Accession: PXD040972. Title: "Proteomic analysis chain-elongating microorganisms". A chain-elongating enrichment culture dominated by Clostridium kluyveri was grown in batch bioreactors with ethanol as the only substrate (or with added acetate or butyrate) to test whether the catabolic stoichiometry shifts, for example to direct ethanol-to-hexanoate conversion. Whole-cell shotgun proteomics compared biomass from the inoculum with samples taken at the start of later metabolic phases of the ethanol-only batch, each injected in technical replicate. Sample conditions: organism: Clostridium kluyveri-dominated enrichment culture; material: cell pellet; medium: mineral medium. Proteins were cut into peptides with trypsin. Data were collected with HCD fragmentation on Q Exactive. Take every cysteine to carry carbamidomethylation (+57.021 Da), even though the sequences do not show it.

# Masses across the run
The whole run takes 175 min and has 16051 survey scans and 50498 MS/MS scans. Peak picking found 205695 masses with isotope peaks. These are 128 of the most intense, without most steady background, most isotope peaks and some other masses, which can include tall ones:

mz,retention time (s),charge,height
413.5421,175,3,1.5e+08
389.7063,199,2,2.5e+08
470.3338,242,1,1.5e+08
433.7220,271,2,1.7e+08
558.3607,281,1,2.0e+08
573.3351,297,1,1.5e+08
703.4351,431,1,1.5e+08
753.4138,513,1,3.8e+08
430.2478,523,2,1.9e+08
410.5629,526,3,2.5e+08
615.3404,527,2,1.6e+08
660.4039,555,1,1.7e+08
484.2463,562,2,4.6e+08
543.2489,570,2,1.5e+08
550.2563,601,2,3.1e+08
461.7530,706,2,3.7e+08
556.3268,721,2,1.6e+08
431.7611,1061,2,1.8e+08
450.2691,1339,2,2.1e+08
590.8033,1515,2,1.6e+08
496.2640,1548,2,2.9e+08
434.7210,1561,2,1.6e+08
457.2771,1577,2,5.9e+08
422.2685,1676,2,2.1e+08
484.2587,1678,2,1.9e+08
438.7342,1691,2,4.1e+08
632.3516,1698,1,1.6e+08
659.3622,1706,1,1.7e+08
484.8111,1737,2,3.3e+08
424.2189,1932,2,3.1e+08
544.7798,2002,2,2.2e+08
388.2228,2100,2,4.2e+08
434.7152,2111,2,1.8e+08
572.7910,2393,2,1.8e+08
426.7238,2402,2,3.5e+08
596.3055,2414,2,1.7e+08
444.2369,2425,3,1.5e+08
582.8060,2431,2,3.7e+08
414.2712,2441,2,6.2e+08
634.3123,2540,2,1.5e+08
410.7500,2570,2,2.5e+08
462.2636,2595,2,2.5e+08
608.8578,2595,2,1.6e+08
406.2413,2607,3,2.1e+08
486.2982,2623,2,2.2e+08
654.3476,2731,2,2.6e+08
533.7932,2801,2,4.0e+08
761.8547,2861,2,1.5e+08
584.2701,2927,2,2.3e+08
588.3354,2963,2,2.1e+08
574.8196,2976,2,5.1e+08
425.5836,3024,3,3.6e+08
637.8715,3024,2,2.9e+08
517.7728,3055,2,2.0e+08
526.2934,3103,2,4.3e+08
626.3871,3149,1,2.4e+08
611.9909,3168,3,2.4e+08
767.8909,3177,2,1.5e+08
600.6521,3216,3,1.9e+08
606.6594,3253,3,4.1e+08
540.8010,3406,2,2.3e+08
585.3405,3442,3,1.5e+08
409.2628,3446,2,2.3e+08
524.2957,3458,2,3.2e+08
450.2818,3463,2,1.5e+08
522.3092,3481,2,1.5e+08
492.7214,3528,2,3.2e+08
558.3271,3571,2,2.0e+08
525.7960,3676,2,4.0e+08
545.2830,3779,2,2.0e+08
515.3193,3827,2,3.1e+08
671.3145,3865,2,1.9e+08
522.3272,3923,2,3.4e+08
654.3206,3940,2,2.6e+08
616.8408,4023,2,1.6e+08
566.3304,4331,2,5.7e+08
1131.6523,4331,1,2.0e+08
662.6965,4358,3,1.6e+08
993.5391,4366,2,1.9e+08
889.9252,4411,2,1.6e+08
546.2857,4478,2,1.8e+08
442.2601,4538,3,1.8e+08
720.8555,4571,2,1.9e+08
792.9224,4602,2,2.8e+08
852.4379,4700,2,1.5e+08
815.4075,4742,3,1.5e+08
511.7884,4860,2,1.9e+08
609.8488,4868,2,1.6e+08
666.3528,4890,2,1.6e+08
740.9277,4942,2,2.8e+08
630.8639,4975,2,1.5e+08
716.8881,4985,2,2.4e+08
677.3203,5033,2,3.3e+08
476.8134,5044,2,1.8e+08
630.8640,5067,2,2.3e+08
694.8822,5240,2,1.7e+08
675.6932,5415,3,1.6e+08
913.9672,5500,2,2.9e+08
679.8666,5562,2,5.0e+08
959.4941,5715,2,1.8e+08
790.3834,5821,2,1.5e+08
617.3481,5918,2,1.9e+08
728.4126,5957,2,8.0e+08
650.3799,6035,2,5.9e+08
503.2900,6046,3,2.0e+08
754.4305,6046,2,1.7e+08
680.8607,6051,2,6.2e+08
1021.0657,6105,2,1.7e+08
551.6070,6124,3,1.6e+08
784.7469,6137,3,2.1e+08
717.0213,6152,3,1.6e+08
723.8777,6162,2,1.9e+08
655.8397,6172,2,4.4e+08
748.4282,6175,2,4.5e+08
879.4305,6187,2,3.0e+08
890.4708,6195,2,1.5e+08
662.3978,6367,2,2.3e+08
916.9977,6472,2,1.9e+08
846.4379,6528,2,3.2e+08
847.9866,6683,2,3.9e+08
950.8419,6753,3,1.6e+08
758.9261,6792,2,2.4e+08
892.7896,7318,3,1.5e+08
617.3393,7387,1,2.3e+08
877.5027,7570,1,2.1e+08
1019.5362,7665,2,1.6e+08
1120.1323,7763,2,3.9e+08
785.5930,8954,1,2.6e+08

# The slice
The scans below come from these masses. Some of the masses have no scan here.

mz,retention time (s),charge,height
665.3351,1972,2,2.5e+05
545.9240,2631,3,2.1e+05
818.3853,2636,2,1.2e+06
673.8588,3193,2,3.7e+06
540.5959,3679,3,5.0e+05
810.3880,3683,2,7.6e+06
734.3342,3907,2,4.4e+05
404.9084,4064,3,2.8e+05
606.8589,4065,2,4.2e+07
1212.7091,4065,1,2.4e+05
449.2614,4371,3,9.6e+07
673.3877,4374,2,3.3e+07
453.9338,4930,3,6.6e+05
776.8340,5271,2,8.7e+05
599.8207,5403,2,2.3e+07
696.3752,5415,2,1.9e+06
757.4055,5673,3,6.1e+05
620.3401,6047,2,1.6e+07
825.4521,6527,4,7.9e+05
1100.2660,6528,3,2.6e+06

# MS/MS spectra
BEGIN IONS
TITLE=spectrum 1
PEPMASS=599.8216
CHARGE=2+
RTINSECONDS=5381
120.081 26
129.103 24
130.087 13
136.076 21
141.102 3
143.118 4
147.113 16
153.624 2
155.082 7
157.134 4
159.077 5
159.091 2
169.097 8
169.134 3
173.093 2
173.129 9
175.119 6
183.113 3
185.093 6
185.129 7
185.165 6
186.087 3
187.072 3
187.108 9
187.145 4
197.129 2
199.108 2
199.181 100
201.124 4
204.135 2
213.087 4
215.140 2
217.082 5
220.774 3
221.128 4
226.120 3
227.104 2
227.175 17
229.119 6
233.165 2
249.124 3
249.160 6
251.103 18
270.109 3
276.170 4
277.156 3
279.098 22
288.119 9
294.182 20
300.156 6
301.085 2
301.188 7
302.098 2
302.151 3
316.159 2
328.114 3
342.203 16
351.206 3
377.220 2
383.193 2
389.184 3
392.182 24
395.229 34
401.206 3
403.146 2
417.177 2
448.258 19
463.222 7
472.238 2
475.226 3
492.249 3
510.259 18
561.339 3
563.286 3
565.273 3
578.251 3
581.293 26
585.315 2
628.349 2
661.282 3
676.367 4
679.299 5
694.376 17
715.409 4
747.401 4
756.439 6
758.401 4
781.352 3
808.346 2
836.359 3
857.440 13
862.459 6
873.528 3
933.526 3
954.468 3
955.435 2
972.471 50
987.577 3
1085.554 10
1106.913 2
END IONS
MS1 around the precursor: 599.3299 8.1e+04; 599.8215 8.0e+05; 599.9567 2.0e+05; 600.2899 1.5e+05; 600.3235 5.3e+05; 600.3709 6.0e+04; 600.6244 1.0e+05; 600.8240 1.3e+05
Peak annotations: 199.181 [a2]; 972.471 [y8]; 395.229 [y3]; 581.293 [y5]; 120.081 [imm(F)]; 392.182 [internal-IDY]; 129.103 [y1-H2O]; 279.098 [internal-DY]; 136.076 [imm(Y)]; 294.182 [y2]; 251.103 [internal-DY-CO]; 510.259 [y4]; 694.376 [y6]; 227.175 [b2]; 147.113 [y1]; 342.203 [b3]; 857.440 [y7]; 130.087 [y1-NH3]; 1085.554 [y9]; 288.119 [internal-ADT]; 463.222 [internal-DYIA]; 185.129 [internal-IA]; 229.119 [internal-ID]; 300.156 [internal-IAD]; 159.077 [internal-AD-CO]; 217.082 [internal-DT]; 276.170 [y2-H2O]; 201.124 [internal-ID-CO]; 676.367 [y6-H2O]; 221.128 [internal-TF-CO]; 157.134 [internal-IA-CO]; 187.072 [internal-AD]; 492.249 [y4-H2O]; 270.109 [internal-ADT-H2O]; 563.286 [y5-H2O]; 277.156 [y2-NH3]; 249.124 [internal-TF]; 401.206 [internal-IADT]; 377.220 [y3-H2O]; 955.435 [y8-NH3]
Candidates, best first:
- IIDYIADTFK (confident, 99%)

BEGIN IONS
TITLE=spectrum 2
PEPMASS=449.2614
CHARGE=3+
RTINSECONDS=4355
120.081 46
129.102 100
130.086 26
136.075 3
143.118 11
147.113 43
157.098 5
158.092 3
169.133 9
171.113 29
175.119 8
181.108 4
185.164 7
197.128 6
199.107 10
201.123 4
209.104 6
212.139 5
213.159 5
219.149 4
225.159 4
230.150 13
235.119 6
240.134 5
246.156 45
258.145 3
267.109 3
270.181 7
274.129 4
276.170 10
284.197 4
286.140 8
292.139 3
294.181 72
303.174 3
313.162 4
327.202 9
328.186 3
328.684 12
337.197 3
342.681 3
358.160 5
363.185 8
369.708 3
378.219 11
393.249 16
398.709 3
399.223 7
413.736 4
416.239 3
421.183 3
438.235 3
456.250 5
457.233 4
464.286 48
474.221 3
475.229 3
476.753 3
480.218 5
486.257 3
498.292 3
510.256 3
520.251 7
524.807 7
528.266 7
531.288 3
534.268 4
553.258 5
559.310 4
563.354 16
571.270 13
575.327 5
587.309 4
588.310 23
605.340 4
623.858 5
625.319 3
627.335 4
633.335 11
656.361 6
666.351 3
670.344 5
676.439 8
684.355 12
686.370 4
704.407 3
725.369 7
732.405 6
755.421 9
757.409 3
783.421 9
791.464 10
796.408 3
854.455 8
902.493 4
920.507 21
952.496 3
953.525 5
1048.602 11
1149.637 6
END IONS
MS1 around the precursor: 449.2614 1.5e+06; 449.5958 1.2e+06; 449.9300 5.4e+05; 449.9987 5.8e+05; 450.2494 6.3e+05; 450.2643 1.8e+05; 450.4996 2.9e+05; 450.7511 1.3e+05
Peak annotations: 129.102 [y1-H2O]; 294.181 [y2]; 464.286 [y4]; 120.081 [imm(F)]; 147.113 [y1]; 130.086 [y1-NH3]; 920.507 [y8]; 563.354 [y5]; 393.249 [y3]; 571.270 [internal-PTKED]; 684.355 [internal-PTKEDL]; 1048.602 [y9]; 276.170 [y2-H2O]; 791.464 [y7]; 327.202 [internal-PTK]; 169.133 [a2]; 783.421 [b7]; 676.439 [y6]; 399.223 [internal-DLVA]; 524.807 [y9(2+)]; 270.181 [a3]; 197.128 [b2]; 953.525 [b9]; 358.160 [internal-EDL]; 623.858 [y11(2+)]; 670.344 [b6]; 575.327 [y10(2+)]; 902.493 [y8-H2O]; 284.197 [internal-LVA]; 416.239 [y11(3+)]; 486.257 [internal-KEDL]; 328.186 [internal-DLV]; 474.221 [internal-TKED]
Candidates, best first:
- VPTKEDLVAVFK (confident, 99%)

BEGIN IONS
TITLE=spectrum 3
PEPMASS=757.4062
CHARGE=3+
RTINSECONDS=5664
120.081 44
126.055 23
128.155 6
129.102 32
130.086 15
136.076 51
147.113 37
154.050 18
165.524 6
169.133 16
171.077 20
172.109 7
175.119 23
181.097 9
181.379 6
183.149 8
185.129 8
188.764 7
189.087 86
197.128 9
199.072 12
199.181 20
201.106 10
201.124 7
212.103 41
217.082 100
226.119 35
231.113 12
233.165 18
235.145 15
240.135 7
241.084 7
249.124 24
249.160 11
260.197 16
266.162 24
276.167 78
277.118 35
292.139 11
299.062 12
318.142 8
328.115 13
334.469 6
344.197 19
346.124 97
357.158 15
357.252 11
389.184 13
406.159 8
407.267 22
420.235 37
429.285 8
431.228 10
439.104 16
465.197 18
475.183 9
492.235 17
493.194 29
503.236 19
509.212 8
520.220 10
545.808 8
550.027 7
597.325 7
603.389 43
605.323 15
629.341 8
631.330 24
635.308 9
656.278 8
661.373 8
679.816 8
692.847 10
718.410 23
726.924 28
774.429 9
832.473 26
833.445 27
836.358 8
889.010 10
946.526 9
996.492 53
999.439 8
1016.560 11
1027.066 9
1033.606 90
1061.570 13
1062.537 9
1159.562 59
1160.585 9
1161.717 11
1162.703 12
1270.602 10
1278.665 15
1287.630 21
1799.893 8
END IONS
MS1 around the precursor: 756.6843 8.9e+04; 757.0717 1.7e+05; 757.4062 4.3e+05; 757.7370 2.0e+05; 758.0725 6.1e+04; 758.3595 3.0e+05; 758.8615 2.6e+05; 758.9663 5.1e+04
Peak annotations: 217.082 [b2]; 346.124 [b3]; 1033.606 [y9]; 189.087 [a2]; 996.492 [b18-H2O(2+)]; 136.076 [imm(Y)]; 120.081 [imm(F)]; 603.389 [y5]; 212.103 [internal-PN]; 420.235 [internal-PGHK]; 147.113 [y1]; 277.118 [internal-EF]; 129.102 [y1-H2O]; 493.194 [b4]; 726.924 [y13(2+)]; 832.473 [y15(2+)]; 266.162 [internal-HK]; 631.330 [internal-PNPGHK]; 249.124 [internal-EF-CO]; 718.410 [y13-NH3(2+)]; 407.267 [y3]; 344.197 [internal-PVF]; 503.236 [internal-PNPGH]; 465.197 [a4]; 260.197 [y2]; 169.133 [internal-PV-CO]; 130.086 [y1-NH3]; 328.115 [b3-H2O]; 199.072 [b2-H2O]; 292.139 [internal-PGH]; 1161.717 [y10]; 431.228 [internal-PGYL]; 889.010 [y16(2+)]; 197.128 [internal-PV]; 1027.066 [y18(2+)]; 475.183 [b4-H2O]; 406.159 [internal-EEF]; 318.142 [internal-PGY]
Candidates, best first:
- SEEFIPNPGHKPGYLPVFLK isolated at M+1 (confident, 99%)

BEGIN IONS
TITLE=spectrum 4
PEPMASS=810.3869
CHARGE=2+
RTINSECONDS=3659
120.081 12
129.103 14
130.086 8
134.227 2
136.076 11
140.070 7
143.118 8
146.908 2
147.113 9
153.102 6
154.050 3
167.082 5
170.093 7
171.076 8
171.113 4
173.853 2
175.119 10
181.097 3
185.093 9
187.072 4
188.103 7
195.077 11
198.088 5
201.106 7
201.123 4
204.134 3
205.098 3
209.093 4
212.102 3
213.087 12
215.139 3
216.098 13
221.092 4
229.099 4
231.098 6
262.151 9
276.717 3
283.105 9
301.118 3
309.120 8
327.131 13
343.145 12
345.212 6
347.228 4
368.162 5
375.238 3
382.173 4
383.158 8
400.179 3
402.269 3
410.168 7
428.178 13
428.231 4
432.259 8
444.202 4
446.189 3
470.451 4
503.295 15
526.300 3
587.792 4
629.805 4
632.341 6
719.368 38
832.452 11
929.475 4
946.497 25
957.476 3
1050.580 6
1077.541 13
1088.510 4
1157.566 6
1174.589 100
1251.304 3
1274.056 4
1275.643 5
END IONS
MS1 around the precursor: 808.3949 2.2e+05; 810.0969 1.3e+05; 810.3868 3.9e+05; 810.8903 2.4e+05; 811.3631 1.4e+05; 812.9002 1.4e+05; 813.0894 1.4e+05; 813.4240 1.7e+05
Peak annotations: 1174.589 [y11]; 719.368 [y7]; 946.497 [y9]; 503.295 [y5]; 327.131 [b3-H2O]; 1077.541 [y10]; 216.098 [internal-TN]; 428.178 [b4-H2O]; 343.145 [internal-PMN]; 213.087 [b2-H2O]; 832.452 [y8]; 175.119 [y1]; 262.151 [y2]; 143.118 [internal-GI-CO]; 432.259 [y4]; 201.106 [internal-PM-CO]; 188.103 [internal-TN-CO]; 632.341 [y6]; 231.098 [b2]; 1157.566 [y11-NH3]; 198.088 [internal-TN-H2O]; 1275.643 [y12]; 229.099 [internal-PM]; 171.113 [internal-GI]; 629.805 [y12-NH3(2+)]; 587.792 [y11(2+)]; 929.475 [y9-NH3]; 201.123 [internal-IS]; 446.189 [b4]; 375.238 [y3]
Candidates, best first:
- ETNTPMNISEAGISR (confident, 99%)

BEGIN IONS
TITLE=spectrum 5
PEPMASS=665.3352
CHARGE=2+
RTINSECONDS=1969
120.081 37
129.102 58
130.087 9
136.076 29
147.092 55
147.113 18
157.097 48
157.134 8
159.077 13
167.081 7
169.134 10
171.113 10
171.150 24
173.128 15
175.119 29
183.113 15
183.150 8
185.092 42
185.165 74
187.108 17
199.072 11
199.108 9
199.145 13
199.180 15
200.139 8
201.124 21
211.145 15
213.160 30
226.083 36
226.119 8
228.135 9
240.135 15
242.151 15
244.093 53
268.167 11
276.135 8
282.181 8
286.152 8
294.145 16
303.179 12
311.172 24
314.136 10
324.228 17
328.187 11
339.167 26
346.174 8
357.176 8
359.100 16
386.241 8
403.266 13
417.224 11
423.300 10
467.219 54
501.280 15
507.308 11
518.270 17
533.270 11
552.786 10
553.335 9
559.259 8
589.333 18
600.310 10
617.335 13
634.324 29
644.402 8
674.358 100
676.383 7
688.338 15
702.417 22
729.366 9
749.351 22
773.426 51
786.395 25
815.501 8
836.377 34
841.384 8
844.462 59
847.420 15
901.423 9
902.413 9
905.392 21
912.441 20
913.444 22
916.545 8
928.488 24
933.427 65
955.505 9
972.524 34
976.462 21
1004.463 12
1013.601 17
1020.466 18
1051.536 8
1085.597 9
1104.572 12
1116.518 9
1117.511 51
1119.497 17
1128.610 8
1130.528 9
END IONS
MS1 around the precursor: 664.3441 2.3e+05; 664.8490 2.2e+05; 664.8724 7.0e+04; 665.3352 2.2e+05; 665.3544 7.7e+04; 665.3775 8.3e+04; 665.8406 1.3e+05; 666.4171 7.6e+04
Peak annotations: 185.165 [a2]; 933.427 [y9]; 467.219 [y9(2+)]; 1117.511 [y11]; 836.377 [y8]; 213.160 [b2]; 634.324 [y6]; 175.119 [y1]; 749.351 [y7]; 1020.466 [y10]; 303.179 [y3]; 533.270 [y5]; 286.152 [y3-NH3]; 559.259 [y11(2+)]
Candidates, best first:
- VIPSPSDTTEAGR (confident, 99%)

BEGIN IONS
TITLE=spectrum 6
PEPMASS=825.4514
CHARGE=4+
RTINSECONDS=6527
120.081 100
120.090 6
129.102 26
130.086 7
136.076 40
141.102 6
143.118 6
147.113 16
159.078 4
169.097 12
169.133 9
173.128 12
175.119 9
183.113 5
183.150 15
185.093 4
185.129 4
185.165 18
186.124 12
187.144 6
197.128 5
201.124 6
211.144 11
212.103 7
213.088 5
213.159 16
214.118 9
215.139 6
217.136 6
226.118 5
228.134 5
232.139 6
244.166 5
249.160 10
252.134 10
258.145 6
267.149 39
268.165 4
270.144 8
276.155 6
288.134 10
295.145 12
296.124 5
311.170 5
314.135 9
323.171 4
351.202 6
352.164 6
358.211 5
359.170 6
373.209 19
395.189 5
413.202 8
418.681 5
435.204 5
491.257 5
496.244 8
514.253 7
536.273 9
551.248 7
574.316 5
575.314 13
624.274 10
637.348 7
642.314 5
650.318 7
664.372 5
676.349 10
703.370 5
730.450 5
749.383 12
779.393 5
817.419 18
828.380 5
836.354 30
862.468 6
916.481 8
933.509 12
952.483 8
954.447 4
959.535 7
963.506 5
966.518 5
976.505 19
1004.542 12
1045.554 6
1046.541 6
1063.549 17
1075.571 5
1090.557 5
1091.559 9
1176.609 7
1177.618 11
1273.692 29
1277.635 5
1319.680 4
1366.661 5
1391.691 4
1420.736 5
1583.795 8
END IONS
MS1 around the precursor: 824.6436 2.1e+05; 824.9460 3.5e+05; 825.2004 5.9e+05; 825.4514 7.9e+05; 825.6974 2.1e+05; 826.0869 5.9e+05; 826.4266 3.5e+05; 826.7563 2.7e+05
Peak annotations: 120.081 [imm(F)]; 1273.692 [y11]; 817.419 [y7]; 1063.549 [y9]; 575.314 [y5]; 186.124 [y3-H2O(2+)]; 252.134 [internal-PAT-H2O]; 175.119 [y1]; 270.144 [internal-PAT]; 916.481 [y8]; 637.348 [y11(2+)]; 1046.541 [y9-NH3]; 1045.554 [y9-H2O]; 703.370 [y6]; 358.211 [internal-PIF]; 228.134 [internal-GAV]
Candidates, best first:
- GNTATNVLKPATLETGAVVSVPIFVNQGETIR isolated at M+2 (doubtful, 30%)
- GN[Deamidated]TATNVLKPATLETGAVVSVPIFVNQGETIR isolated at M+1 (doubtful, 20%)
- GNTATN[Deamidated]VLKPATLETGAVVSVPIFVNQGETIR isolated at M+1 (doubtful, 10%)
- other (tentative, 40%)
Either deamidation, or the instrument picked a heavier isotope.

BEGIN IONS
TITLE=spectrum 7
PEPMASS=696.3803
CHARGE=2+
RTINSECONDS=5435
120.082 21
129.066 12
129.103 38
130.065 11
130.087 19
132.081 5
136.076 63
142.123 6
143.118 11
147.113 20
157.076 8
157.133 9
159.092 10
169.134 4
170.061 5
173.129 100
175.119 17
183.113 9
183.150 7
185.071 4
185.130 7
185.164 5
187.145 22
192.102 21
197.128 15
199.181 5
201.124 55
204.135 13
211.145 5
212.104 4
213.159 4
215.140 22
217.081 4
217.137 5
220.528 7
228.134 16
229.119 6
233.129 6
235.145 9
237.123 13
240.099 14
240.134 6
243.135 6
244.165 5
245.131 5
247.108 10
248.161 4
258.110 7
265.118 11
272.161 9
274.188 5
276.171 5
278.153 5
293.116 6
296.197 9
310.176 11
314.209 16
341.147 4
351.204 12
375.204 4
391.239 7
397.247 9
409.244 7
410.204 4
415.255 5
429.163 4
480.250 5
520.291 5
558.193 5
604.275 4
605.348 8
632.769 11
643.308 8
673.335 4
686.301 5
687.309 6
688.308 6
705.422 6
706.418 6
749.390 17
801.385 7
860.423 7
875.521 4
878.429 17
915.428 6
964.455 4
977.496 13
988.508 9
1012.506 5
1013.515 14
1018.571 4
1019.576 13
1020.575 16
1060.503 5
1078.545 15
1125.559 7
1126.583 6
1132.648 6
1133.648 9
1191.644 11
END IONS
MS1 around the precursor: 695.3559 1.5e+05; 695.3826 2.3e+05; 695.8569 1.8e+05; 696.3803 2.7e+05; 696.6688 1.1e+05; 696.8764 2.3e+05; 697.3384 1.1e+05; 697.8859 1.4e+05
Peak annotations: 173.129 [a2]; 201.124 [b2]; 129.103 [y1-H2O]; 147.113 [y1]; 130.087 [y1-NH3]; 878.429 [y8]; 749.390 [y7]; 314.209 [b3]; 1078.545 [y10]; 977.496 [y9]; 296.197 [b3-H2O]; 183.113 [b2-H2O]; 397.247 [b4-H2O]; 391.239 [y3]; 860.423 [y8-H2O]; 278.153 [y2]; 415.255 [b4]; 480.250 [y9-H2O(2+)]
Candidates, best first:
- SILTVEGTAELMK (fairly confident, 90%)

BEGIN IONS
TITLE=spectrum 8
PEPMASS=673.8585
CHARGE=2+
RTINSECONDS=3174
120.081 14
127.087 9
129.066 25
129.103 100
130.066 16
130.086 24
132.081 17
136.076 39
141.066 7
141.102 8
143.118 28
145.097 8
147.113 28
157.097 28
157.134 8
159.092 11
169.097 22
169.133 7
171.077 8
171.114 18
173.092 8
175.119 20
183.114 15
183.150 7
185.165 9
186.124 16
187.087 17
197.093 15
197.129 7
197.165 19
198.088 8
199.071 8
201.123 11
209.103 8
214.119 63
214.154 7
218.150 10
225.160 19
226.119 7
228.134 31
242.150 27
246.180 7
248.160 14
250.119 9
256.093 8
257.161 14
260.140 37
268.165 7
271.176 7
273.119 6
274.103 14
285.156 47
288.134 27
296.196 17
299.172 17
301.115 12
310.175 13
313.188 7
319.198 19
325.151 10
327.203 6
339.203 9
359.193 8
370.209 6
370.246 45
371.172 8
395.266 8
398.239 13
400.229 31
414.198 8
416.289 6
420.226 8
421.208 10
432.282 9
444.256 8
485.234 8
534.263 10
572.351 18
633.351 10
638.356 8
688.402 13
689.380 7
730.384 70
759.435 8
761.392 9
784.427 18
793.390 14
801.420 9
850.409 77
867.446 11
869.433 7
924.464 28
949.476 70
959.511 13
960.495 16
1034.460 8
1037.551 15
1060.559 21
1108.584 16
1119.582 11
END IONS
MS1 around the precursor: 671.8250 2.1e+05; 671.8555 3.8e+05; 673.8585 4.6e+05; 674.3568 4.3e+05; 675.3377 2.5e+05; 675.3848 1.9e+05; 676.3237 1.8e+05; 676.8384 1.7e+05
Peak annotations: 129.103 [a2]; 850.409 [y8]; 949.476 [y9]; 285.156 [b4]; 370.246 [a5]; 228.134 [b3]; 157.097 [b2]; 147.113 [y1]; 242.150 [internal-AGI]; 130.086 [y1-NH3]; 319.198 [y3]; 257.161 [a4]; 793.390 [y7]; 398.239 [b5]; 1119.582 [y11]; 201.123 [y2-NH3]; 633.351 [y6]; 218.150 [y2]; 432.282 [y4]; 327.203 [internal-GIVG]
Candidates, best first:
- GVAGIVGCSNLTAK (confident, 99%)

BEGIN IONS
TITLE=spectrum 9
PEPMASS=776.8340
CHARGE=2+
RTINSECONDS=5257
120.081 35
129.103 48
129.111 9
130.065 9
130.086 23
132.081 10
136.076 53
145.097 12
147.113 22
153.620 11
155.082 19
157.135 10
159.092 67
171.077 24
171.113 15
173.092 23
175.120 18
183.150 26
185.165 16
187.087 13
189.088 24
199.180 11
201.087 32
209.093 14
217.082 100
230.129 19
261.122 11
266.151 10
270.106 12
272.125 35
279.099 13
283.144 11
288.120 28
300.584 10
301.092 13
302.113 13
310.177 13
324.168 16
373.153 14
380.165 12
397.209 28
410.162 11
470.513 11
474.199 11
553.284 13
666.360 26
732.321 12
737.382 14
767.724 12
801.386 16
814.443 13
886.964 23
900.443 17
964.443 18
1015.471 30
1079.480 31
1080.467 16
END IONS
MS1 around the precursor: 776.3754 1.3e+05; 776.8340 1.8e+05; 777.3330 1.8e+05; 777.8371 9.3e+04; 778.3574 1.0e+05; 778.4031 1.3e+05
Peak annotations: 217.082 [b2]; 159.092 [imm(W)]; 136.076 [imm(Y)]; 129.103 [y1-H2O]; 1079.480 [y9]; 1015.471 [y9-CH4SO]; 397.209 [y3]; 288.120 [b3]; 189.088 [a2]; 130.086 [y1-NH3]; 147.113 [y1]; 964.443 [y8]; 900.443 [y8-CH4SO]; 801.386 [y7]; 737.382 [y7-CH4SO]; 373.153 [internal-DAW]; 310.177 [y2]; 270.106 [b3-H2O]; 474.199 [b4]
Candidates, best first:
- TDAWDYAM[Oxidation]SVSYK (confident, 99%)

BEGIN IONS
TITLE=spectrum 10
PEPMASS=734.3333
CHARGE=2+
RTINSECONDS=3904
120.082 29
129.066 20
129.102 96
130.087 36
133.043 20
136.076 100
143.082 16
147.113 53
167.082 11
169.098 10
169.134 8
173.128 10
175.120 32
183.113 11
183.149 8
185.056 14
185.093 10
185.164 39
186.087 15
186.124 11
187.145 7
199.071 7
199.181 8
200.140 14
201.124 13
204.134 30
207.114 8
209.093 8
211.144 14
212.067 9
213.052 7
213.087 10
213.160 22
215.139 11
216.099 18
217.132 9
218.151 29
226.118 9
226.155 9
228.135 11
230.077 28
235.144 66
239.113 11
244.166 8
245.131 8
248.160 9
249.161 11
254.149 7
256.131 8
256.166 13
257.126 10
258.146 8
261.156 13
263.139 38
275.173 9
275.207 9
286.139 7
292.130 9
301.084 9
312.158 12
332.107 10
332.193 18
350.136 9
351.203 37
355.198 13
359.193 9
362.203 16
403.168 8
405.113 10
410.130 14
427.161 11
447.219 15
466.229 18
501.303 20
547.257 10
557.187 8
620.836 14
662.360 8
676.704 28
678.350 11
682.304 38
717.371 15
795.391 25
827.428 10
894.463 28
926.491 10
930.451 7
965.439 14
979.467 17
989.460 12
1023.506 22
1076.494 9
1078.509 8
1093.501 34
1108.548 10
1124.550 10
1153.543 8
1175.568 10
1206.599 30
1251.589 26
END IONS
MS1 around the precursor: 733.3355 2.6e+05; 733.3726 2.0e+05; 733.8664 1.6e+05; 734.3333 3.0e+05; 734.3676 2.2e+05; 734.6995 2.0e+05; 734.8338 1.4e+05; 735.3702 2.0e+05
Peak annotations: 129.102 [y1-H2O]; 147.113 [y1]; 682.304 [y6]; 351.203 [y3]; 130.087 [y1-NH3]; 204.134 [y2]; 120.082 [imm(F)]; 230.077 [b2]; 894.463 [y8]; 795.391 [y7]; 1023.506 [y9]; 466.229 [y4]; 186.124 [y2-H2O]; 427.161 [b4-H2O]; 1124.550 [y10]; 332.107 [internal-SED]; 212.067 [b2-H2O]; 557.187 [b5-NH3]; 213.052 [b2-NH3]
Candidates, best first:
- DNNTEVLSEDFGK (confident, 99%)

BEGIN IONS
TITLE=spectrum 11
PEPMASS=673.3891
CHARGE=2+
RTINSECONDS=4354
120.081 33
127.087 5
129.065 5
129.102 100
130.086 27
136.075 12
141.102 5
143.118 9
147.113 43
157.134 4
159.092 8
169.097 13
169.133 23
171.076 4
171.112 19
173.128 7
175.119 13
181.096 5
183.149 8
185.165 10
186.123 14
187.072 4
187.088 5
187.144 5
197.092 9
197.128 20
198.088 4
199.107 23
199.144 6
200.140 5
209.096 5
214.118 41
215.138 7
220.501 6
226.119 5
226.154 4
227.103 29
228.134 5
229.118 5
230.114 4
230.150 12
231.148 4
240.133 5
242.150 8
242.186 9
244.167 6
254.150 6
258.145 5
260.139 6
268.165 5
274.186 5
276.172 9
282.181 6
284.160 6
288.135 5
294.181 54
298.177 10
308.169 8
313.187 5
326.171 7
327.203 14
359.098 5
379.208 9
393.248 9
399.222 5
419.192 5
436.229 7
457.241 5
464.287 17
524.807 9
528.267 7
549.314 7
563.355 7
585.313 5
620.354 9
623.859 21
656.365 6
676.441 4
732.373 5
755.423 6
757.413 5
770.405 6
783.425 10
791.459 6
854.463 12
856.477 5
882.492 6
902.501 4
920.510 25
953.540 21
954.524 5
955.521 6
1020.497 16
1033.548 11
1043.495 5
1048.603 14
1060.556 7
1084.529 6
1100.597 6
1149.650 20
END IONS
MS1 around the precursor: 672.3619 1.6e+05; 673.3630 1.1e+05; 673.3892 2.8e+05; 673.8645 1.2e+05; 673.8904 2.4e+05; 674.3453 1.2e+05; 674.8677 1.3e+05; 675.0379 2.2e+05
The same neutral mass as scan 2, in a different charge state and at about the same time. Shared peaks include scan 2's y4, y5, y6, y7, y8, y9, y9(2+) and y11(2+).
Peak annotations: 129.102 [y1-H2O]; 294.181 [y2]; 147.113 [y1]; 120.081 [imm(F)]; 130.086 [y1-NH3]; 920.510 [y8]; 169.133 [a2]; 623.859 [y11(2+)]; 1149.650 [y10]; 197.128 [b2]; 464.287 [y4]; 1048.603 [y9]; 327.203 [internal-PTK]; 783.425 [b7]; 298.177 [b3]; 276.172 [y2-H2O]; 524.807 [y9(2+)]; 393.248 [y3]; 563.355 [y5]; 791.459 [y7]; 882.492 [b8]; 399.222 [internal-DLVA]; 676.441 [y6]; 902.501 [y8-H2O]
Candidates, best first:
- VPTKEDLVAVFK (confident, 99%)

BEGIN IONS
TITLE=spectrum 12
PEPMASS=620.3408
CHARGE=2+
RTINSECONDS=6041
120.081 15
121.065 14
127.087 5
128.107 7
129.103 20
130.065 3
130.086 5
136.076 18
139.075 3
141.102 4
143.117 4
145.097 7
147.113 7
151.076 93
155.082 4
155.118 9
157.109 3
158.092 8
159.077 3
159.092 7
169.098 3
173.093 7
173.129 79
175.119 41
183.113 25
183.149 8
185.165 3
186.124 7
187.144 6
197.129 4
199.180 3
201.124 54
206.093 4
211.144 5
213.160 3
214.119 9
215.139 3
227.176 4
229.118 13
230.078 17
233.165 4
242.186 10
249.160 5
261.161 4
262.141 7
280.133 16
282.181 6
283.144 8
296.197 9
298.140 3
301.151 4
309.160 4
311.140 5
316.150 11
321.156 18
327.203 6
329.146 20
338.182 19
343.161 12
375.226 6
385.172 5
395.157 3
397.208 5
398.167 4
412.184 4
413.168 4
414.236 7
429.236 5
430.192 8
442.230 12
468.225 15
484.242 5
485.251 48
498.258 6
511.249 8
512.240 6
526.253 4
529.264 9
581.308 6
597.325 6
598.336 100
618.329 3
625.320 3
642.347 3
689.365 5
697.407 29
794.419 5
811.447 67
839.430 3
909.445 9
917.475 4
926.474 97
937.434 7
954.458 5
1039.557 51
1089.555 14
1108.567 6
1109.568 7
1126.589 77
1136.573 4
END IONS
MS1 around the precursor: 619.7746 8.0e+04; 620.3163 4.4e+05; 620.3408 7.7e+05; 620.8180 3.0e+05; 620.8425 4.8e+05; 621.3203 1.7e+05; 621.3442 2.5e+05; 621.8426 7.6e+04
Peak annotations: 598.336 [y4]; 926.474 [y7]; 173.129 [a2]; 1126.589 [y9]; 811.447 [y6]; 201.124 [b2]; 1039.557 [y8]; 485.251 [y3]; 175.119 [y1]; 697.407 [y5]; 183.113 [b2-H2O]; 329.146 [internal-DNV]; 338.182 [y2]; 321.156 [y2-NH3]; 136.076 [imm(Y)]; 230.078 [internal-DN]; 468.225 [y3-NH3]; 120.081 [imm(F)]; 229.118 [internal-ID]; 442.230 [internal-IDNV]; 343.161 [internal-IDN]; 316.150 [internal-SID]; 214.119 [internal-NV]; 296.197 [b3-H2O]; 909.445 [y7-NH3]; 158.092 [y1-NH3]; 283.144 [internal-FY-CO]; 430.192 [internal-SIDN]; 1109.568 [y9-NH3]; 186.124 [internal-NV-CO]; 327.203 [internal-NVI]; 581.308 [y4-NH3]; 429.236 [b4]; 794.419 [y6-NH3]; 311.140 [internal-FY]; 261.161 [internal-IF]; 526.253 [b5-NH3]; 233.165 [internal-IF-CO]; 213.160 [internal-VI]; 157.109 [y1-H2O]; 642.347 [b6]; 298.140 [internal-SID-H2O]; 625.320 [b6-NH3]; 185.165 [internal-VI-CO]
Candidates, best first:
- ISIDNVIFYR (confident, 99%)

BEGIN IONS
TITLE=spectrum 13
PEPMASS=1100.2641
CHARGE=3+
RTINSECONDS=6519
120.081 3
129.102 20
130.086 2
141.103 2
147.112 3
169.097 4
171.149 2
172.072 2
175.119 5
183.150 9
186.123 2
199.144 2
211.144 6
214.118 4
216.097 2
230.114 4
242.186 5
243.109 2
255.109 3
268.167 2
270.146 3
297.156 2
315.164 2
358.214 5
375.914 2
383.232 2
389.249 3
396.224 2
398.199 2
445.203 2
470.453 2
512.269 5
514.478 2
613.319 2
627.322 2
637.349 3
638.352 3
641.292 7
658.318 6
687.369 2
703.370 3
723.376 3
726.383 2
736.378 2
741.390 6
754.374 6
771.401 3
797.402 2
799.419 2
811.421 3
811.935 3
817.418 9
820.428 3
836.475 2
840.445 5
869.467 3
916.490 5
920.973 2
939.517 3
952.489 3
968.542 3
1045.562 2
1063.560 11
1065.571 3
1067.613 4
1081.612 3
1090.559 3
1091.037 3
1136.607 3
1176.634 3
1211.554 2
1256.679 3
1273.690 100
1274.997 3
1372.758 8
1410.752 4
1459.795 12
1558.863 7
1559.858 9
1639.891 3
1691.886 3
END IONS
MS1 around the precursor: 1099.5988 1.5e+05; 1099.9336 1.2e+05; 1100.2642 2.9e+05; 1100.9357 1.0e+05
Peak annotations: 1273.690 [y11]; 1459.795 [y13]; 1063.560 [y9]; 183.150 [internal-PI-CO]; 817.418 [y7]; 1559.858 [y14+i]; 1372.758 [y12]; 641.292 [b7-NH3]; 1558.863 [y14]; 658.318 [b7]; 211.144 [internal-PI]; 754.374 [b8-NH3]; 916.490 [y8]; 175.119 [y1]; 512.269 [internal-PATLE]; 242.186 [internal-LK]; 358.214 [internal-PIF]; 230.114 [internal-TGA]; 214.118 [internal-NV]; 169.097 [internal-PA]; 1410.752 [b14]; 1256.679 [y11-NH3]; 389.249 [y3]; 703.370 [y6]; 120.081 [imm(F)]; 1176.634 [y10]; 270.146 [internal-PAT]; 820.428 [b17(2+)]; 811.421 [b17-H2O(2+)]; 771.401 [b8]; 637.349 [y11(2+)]; 255.109 [b3-H2O]; 811.935 [b17-NH3(2+)]; 1639.891 [b17]; 186.123 [y3-H2O(2+)]; 315.164 [internal-TNV]; 216.097 [internal-NT]; 1045.562 [y9-H2O]; 297.156 [internal-TNV-H2O]; 383.232 [internal-PATL]; 613.319 [internal-PATLET]; 141.103 [internal-PA-CO]; 243.109 [internal-NQ]; 445.203 [b5]; 172.072 [b2]; 799.419 [y7-H2O]; 199.144 [internal-VV]; 171.149 [internal-VV-CO]
Candidates, best first:
- GNTATNVLKPATLETGAVVSVPIFVNQGETIR isolated at M+2 (confident, 99%)

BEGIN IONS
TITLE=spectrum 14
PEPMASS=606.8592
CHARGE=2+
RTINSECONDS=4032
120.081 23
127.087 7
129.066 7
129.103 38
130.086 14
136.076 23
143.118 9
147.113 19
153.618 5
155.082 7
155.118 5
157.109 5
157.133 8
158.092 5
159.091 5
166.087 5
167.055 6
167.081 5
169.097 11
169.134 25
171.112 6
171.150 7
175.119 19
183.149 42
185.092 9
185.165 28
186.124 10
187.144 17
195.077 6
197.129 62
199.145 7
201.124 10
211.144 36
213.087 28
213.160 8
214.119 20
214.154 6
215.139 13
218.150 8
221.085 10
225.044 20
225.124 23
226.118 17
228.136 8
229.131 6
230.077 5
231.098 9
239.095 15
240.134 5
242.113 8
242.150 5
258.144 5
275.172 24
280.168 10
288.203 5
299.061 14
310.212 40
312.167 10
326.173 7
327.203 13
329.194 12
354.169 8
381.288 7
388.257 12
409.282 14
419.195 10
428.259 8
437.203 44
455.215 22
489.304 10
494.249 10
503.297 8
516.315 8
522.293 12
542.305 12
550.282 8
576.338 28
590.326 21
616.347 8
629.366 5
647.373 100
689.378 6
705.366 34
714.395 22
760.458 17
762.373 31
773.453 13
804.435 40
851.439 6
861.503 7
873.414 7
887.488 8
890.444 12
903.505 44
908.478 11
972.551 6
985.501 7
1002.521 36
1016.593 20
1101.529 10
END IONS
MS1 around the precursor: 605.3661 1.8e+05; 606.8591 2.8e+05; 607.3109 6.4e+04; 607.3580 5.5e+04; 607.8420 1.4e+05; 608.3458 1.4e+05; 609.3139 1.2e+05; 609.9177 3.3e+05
Peak annotations: 197.129 [b2]; 903.505 [y8]; 804.435 [y7]; 310.212 [b3]; 705.366 [y6]; 169.134 [a2]; 136.076 [imm(Y)]; 1016.593 [y9]; 175.119 [y1]; 409.282 [b4]; 329.194 [y3]; 542.305 [y5]; 312.167 [y3-NH3]; 428.259 [y4]; 381.288 [a4]; 158.092 [y1-NH3]; 157.109 [y1-H2O]
Candidates, best first:
- VPIVVYNVPGR (confident, 99%)

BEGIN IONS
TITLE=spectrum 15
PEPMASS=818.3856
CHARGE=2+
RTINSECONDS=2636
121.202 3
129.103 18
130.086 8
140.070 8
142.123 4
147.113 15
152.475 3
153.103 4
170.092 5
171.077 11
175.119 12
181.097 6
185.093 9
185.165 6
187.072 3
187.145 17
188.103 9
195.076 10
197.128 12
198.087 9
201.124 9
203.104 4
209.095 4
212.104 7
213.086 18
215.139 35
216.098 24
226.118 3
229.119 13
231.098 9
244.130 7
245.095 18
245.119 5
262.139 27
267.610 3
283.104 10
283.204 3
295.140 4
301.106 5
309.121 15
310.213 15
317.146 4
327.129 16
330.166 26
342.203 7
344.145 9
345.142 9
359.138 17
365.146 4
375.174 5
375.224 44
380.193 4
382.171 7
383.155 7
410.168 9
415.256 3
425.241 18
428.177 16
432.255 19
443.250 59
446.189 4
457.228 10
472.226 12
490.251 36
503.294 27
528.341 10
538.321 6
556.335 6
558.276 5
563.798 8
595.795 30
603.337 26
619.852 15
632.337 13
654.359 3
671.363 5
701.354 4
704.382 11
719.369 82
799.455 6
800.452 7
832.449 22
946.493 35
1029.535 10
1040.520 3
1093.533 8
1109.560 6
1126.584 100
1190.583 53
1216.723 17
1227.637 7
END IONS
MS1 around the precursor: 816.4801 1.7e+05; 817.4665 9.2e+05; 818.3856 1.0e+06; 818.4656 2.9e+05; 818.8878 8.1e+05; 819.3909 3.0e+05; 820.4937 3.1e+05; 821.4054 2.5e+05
Against scan 4, the neutral mass is about 16.00 Da heavier. Recurring here: scan 4's b4, y1, y4, y5, y6, y7, y8 and y9. Moved by the same mass, divided by the ion's charge: scan 4's y10 to 1093.533, y11 to 1190.583, y11(2+) to 595.795.
Peak annotations: 1126.584 [y11-CH4SO]; 719.369 [y7]; 1190.583 [y11]; 946.493 [y9]; 595.795 [y11(2+)]; 503.294 [y5]; 330.166 [internal-ISE]; 832.449 [y8]; 432.255 [y4]; 213.086 [b2-H2O]; 359.138 [internal-PM[Oxidation]N]; 428.177 [b4-H2O]; 327.129 [b3-H2O]; 632.337 [y6]; 175.119 [y1]; 472.226 [internal-PM[Oxidation]NI]; 1029.535 [y10-CH4SO]; 231.098 [b2]; 345.142 [b3]; 1093.533 [y10]; 563.798 [y11-CH4SO(2+)]; 1227.637 [y12-CH4SO]; 446.189 [b4]; 203.104 [a2]; 701.354 [y7-H2O]; 317.146 [a3]
Candidates, best first:
- ETNTPM[Oxidation]NISEAGISR (confident, 99%)

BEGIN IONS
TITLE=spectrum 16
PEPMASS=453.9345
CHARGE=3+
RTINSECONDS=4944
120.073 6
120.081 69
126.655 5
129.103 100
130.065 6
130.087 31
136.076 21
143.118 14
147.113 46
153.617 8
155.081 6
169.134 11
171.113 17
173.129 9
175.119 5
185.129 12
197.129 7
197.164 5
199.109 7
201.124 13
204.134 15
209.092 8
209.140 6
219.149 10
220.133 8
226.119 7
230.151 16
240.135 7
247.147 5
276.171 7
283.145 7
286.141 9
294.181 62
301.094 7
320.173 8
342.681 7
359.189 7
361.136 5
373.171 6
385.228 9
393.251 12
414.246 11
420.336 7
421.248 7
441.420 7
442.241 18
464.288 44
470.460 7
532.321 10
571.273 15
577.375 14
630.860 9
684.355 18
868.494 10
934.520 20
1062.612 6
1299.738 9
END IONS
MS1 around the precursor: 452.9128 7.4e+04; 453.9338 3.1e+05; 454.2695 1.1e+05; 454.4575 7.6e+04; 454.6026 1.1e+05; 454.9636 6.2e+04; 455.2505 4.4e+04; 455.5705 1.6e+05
Peak annotations: 129.103 [y1-H2O]; 120.081 [imm(F)]; 294.181 [y2]; 147.113 [y1]; 464.288 [y4]; 130.087 [y1-NH3]; 934.520 [y8]; 684.355 [internal-PTKEDL]; 571.273 [internal-PTKED]; 577.375 [y5]; 393.251 [y3]; 169.134 [a2]; 630.860 [y11(2+)]; 197.129 [b2]; 276.171 [y2-H2O]; 1062.612 [y9]; 373.171 [internal-KED]
Candidates, best first:
- VPTKEDLIAVFK (tentative, 40%)
- VPTKE[Methyl]DLVAVFK (doubtful, 25%)
- VPTKED[Methyl]LVAVFK (doubtful, 25%)

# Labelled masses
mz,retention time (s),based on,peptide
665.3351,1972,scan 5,VIPSPSDTTEAGR
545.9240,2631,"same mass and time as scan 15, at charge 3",ETNTPM[Oxidation]NISEAGISR
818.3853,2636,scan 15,ETNTPM[Oxidation]NISEAGISR
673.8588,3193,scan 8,GVAGIVGCSNLTAK
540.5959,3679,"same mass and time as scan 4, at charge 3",ETNTPMNISEAGISR
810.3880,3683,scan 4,ETNTPMNISEAGISR
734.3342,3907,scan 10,DNNTEVLSEDFGK
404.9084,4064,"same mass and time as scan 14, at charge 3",VPIVVYNVPGR
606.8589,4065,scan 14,VPIVVYNVPGR
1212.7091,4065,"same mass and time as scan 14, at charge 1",VPIVVYNVPGR
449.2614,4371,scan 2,VPTKEDLVAVFK
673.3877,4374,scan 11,VPTKEDLVAVFK
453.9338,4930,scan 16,VPTKEDLIAVFK (only a guess)
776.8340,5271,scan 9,TDAWDYAM[Oxidation]SVSYK
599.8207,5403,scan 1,IIDYIADTFK
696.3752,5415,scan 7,SILTVEGTAELMK
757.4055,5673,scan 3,SEEFIPNPGHKPGYLPVFLK isolated at M+1
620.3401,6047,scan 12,ISIDNVIFYR
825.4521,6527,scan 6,GNTATNVLKPATLETGAVVSVPIFVNQGETIR isolated at M+2 (only a guess)
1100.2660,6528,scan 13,GNTATNVLKPATLETGAVVSVPIFVNQGETIR isolated at M+2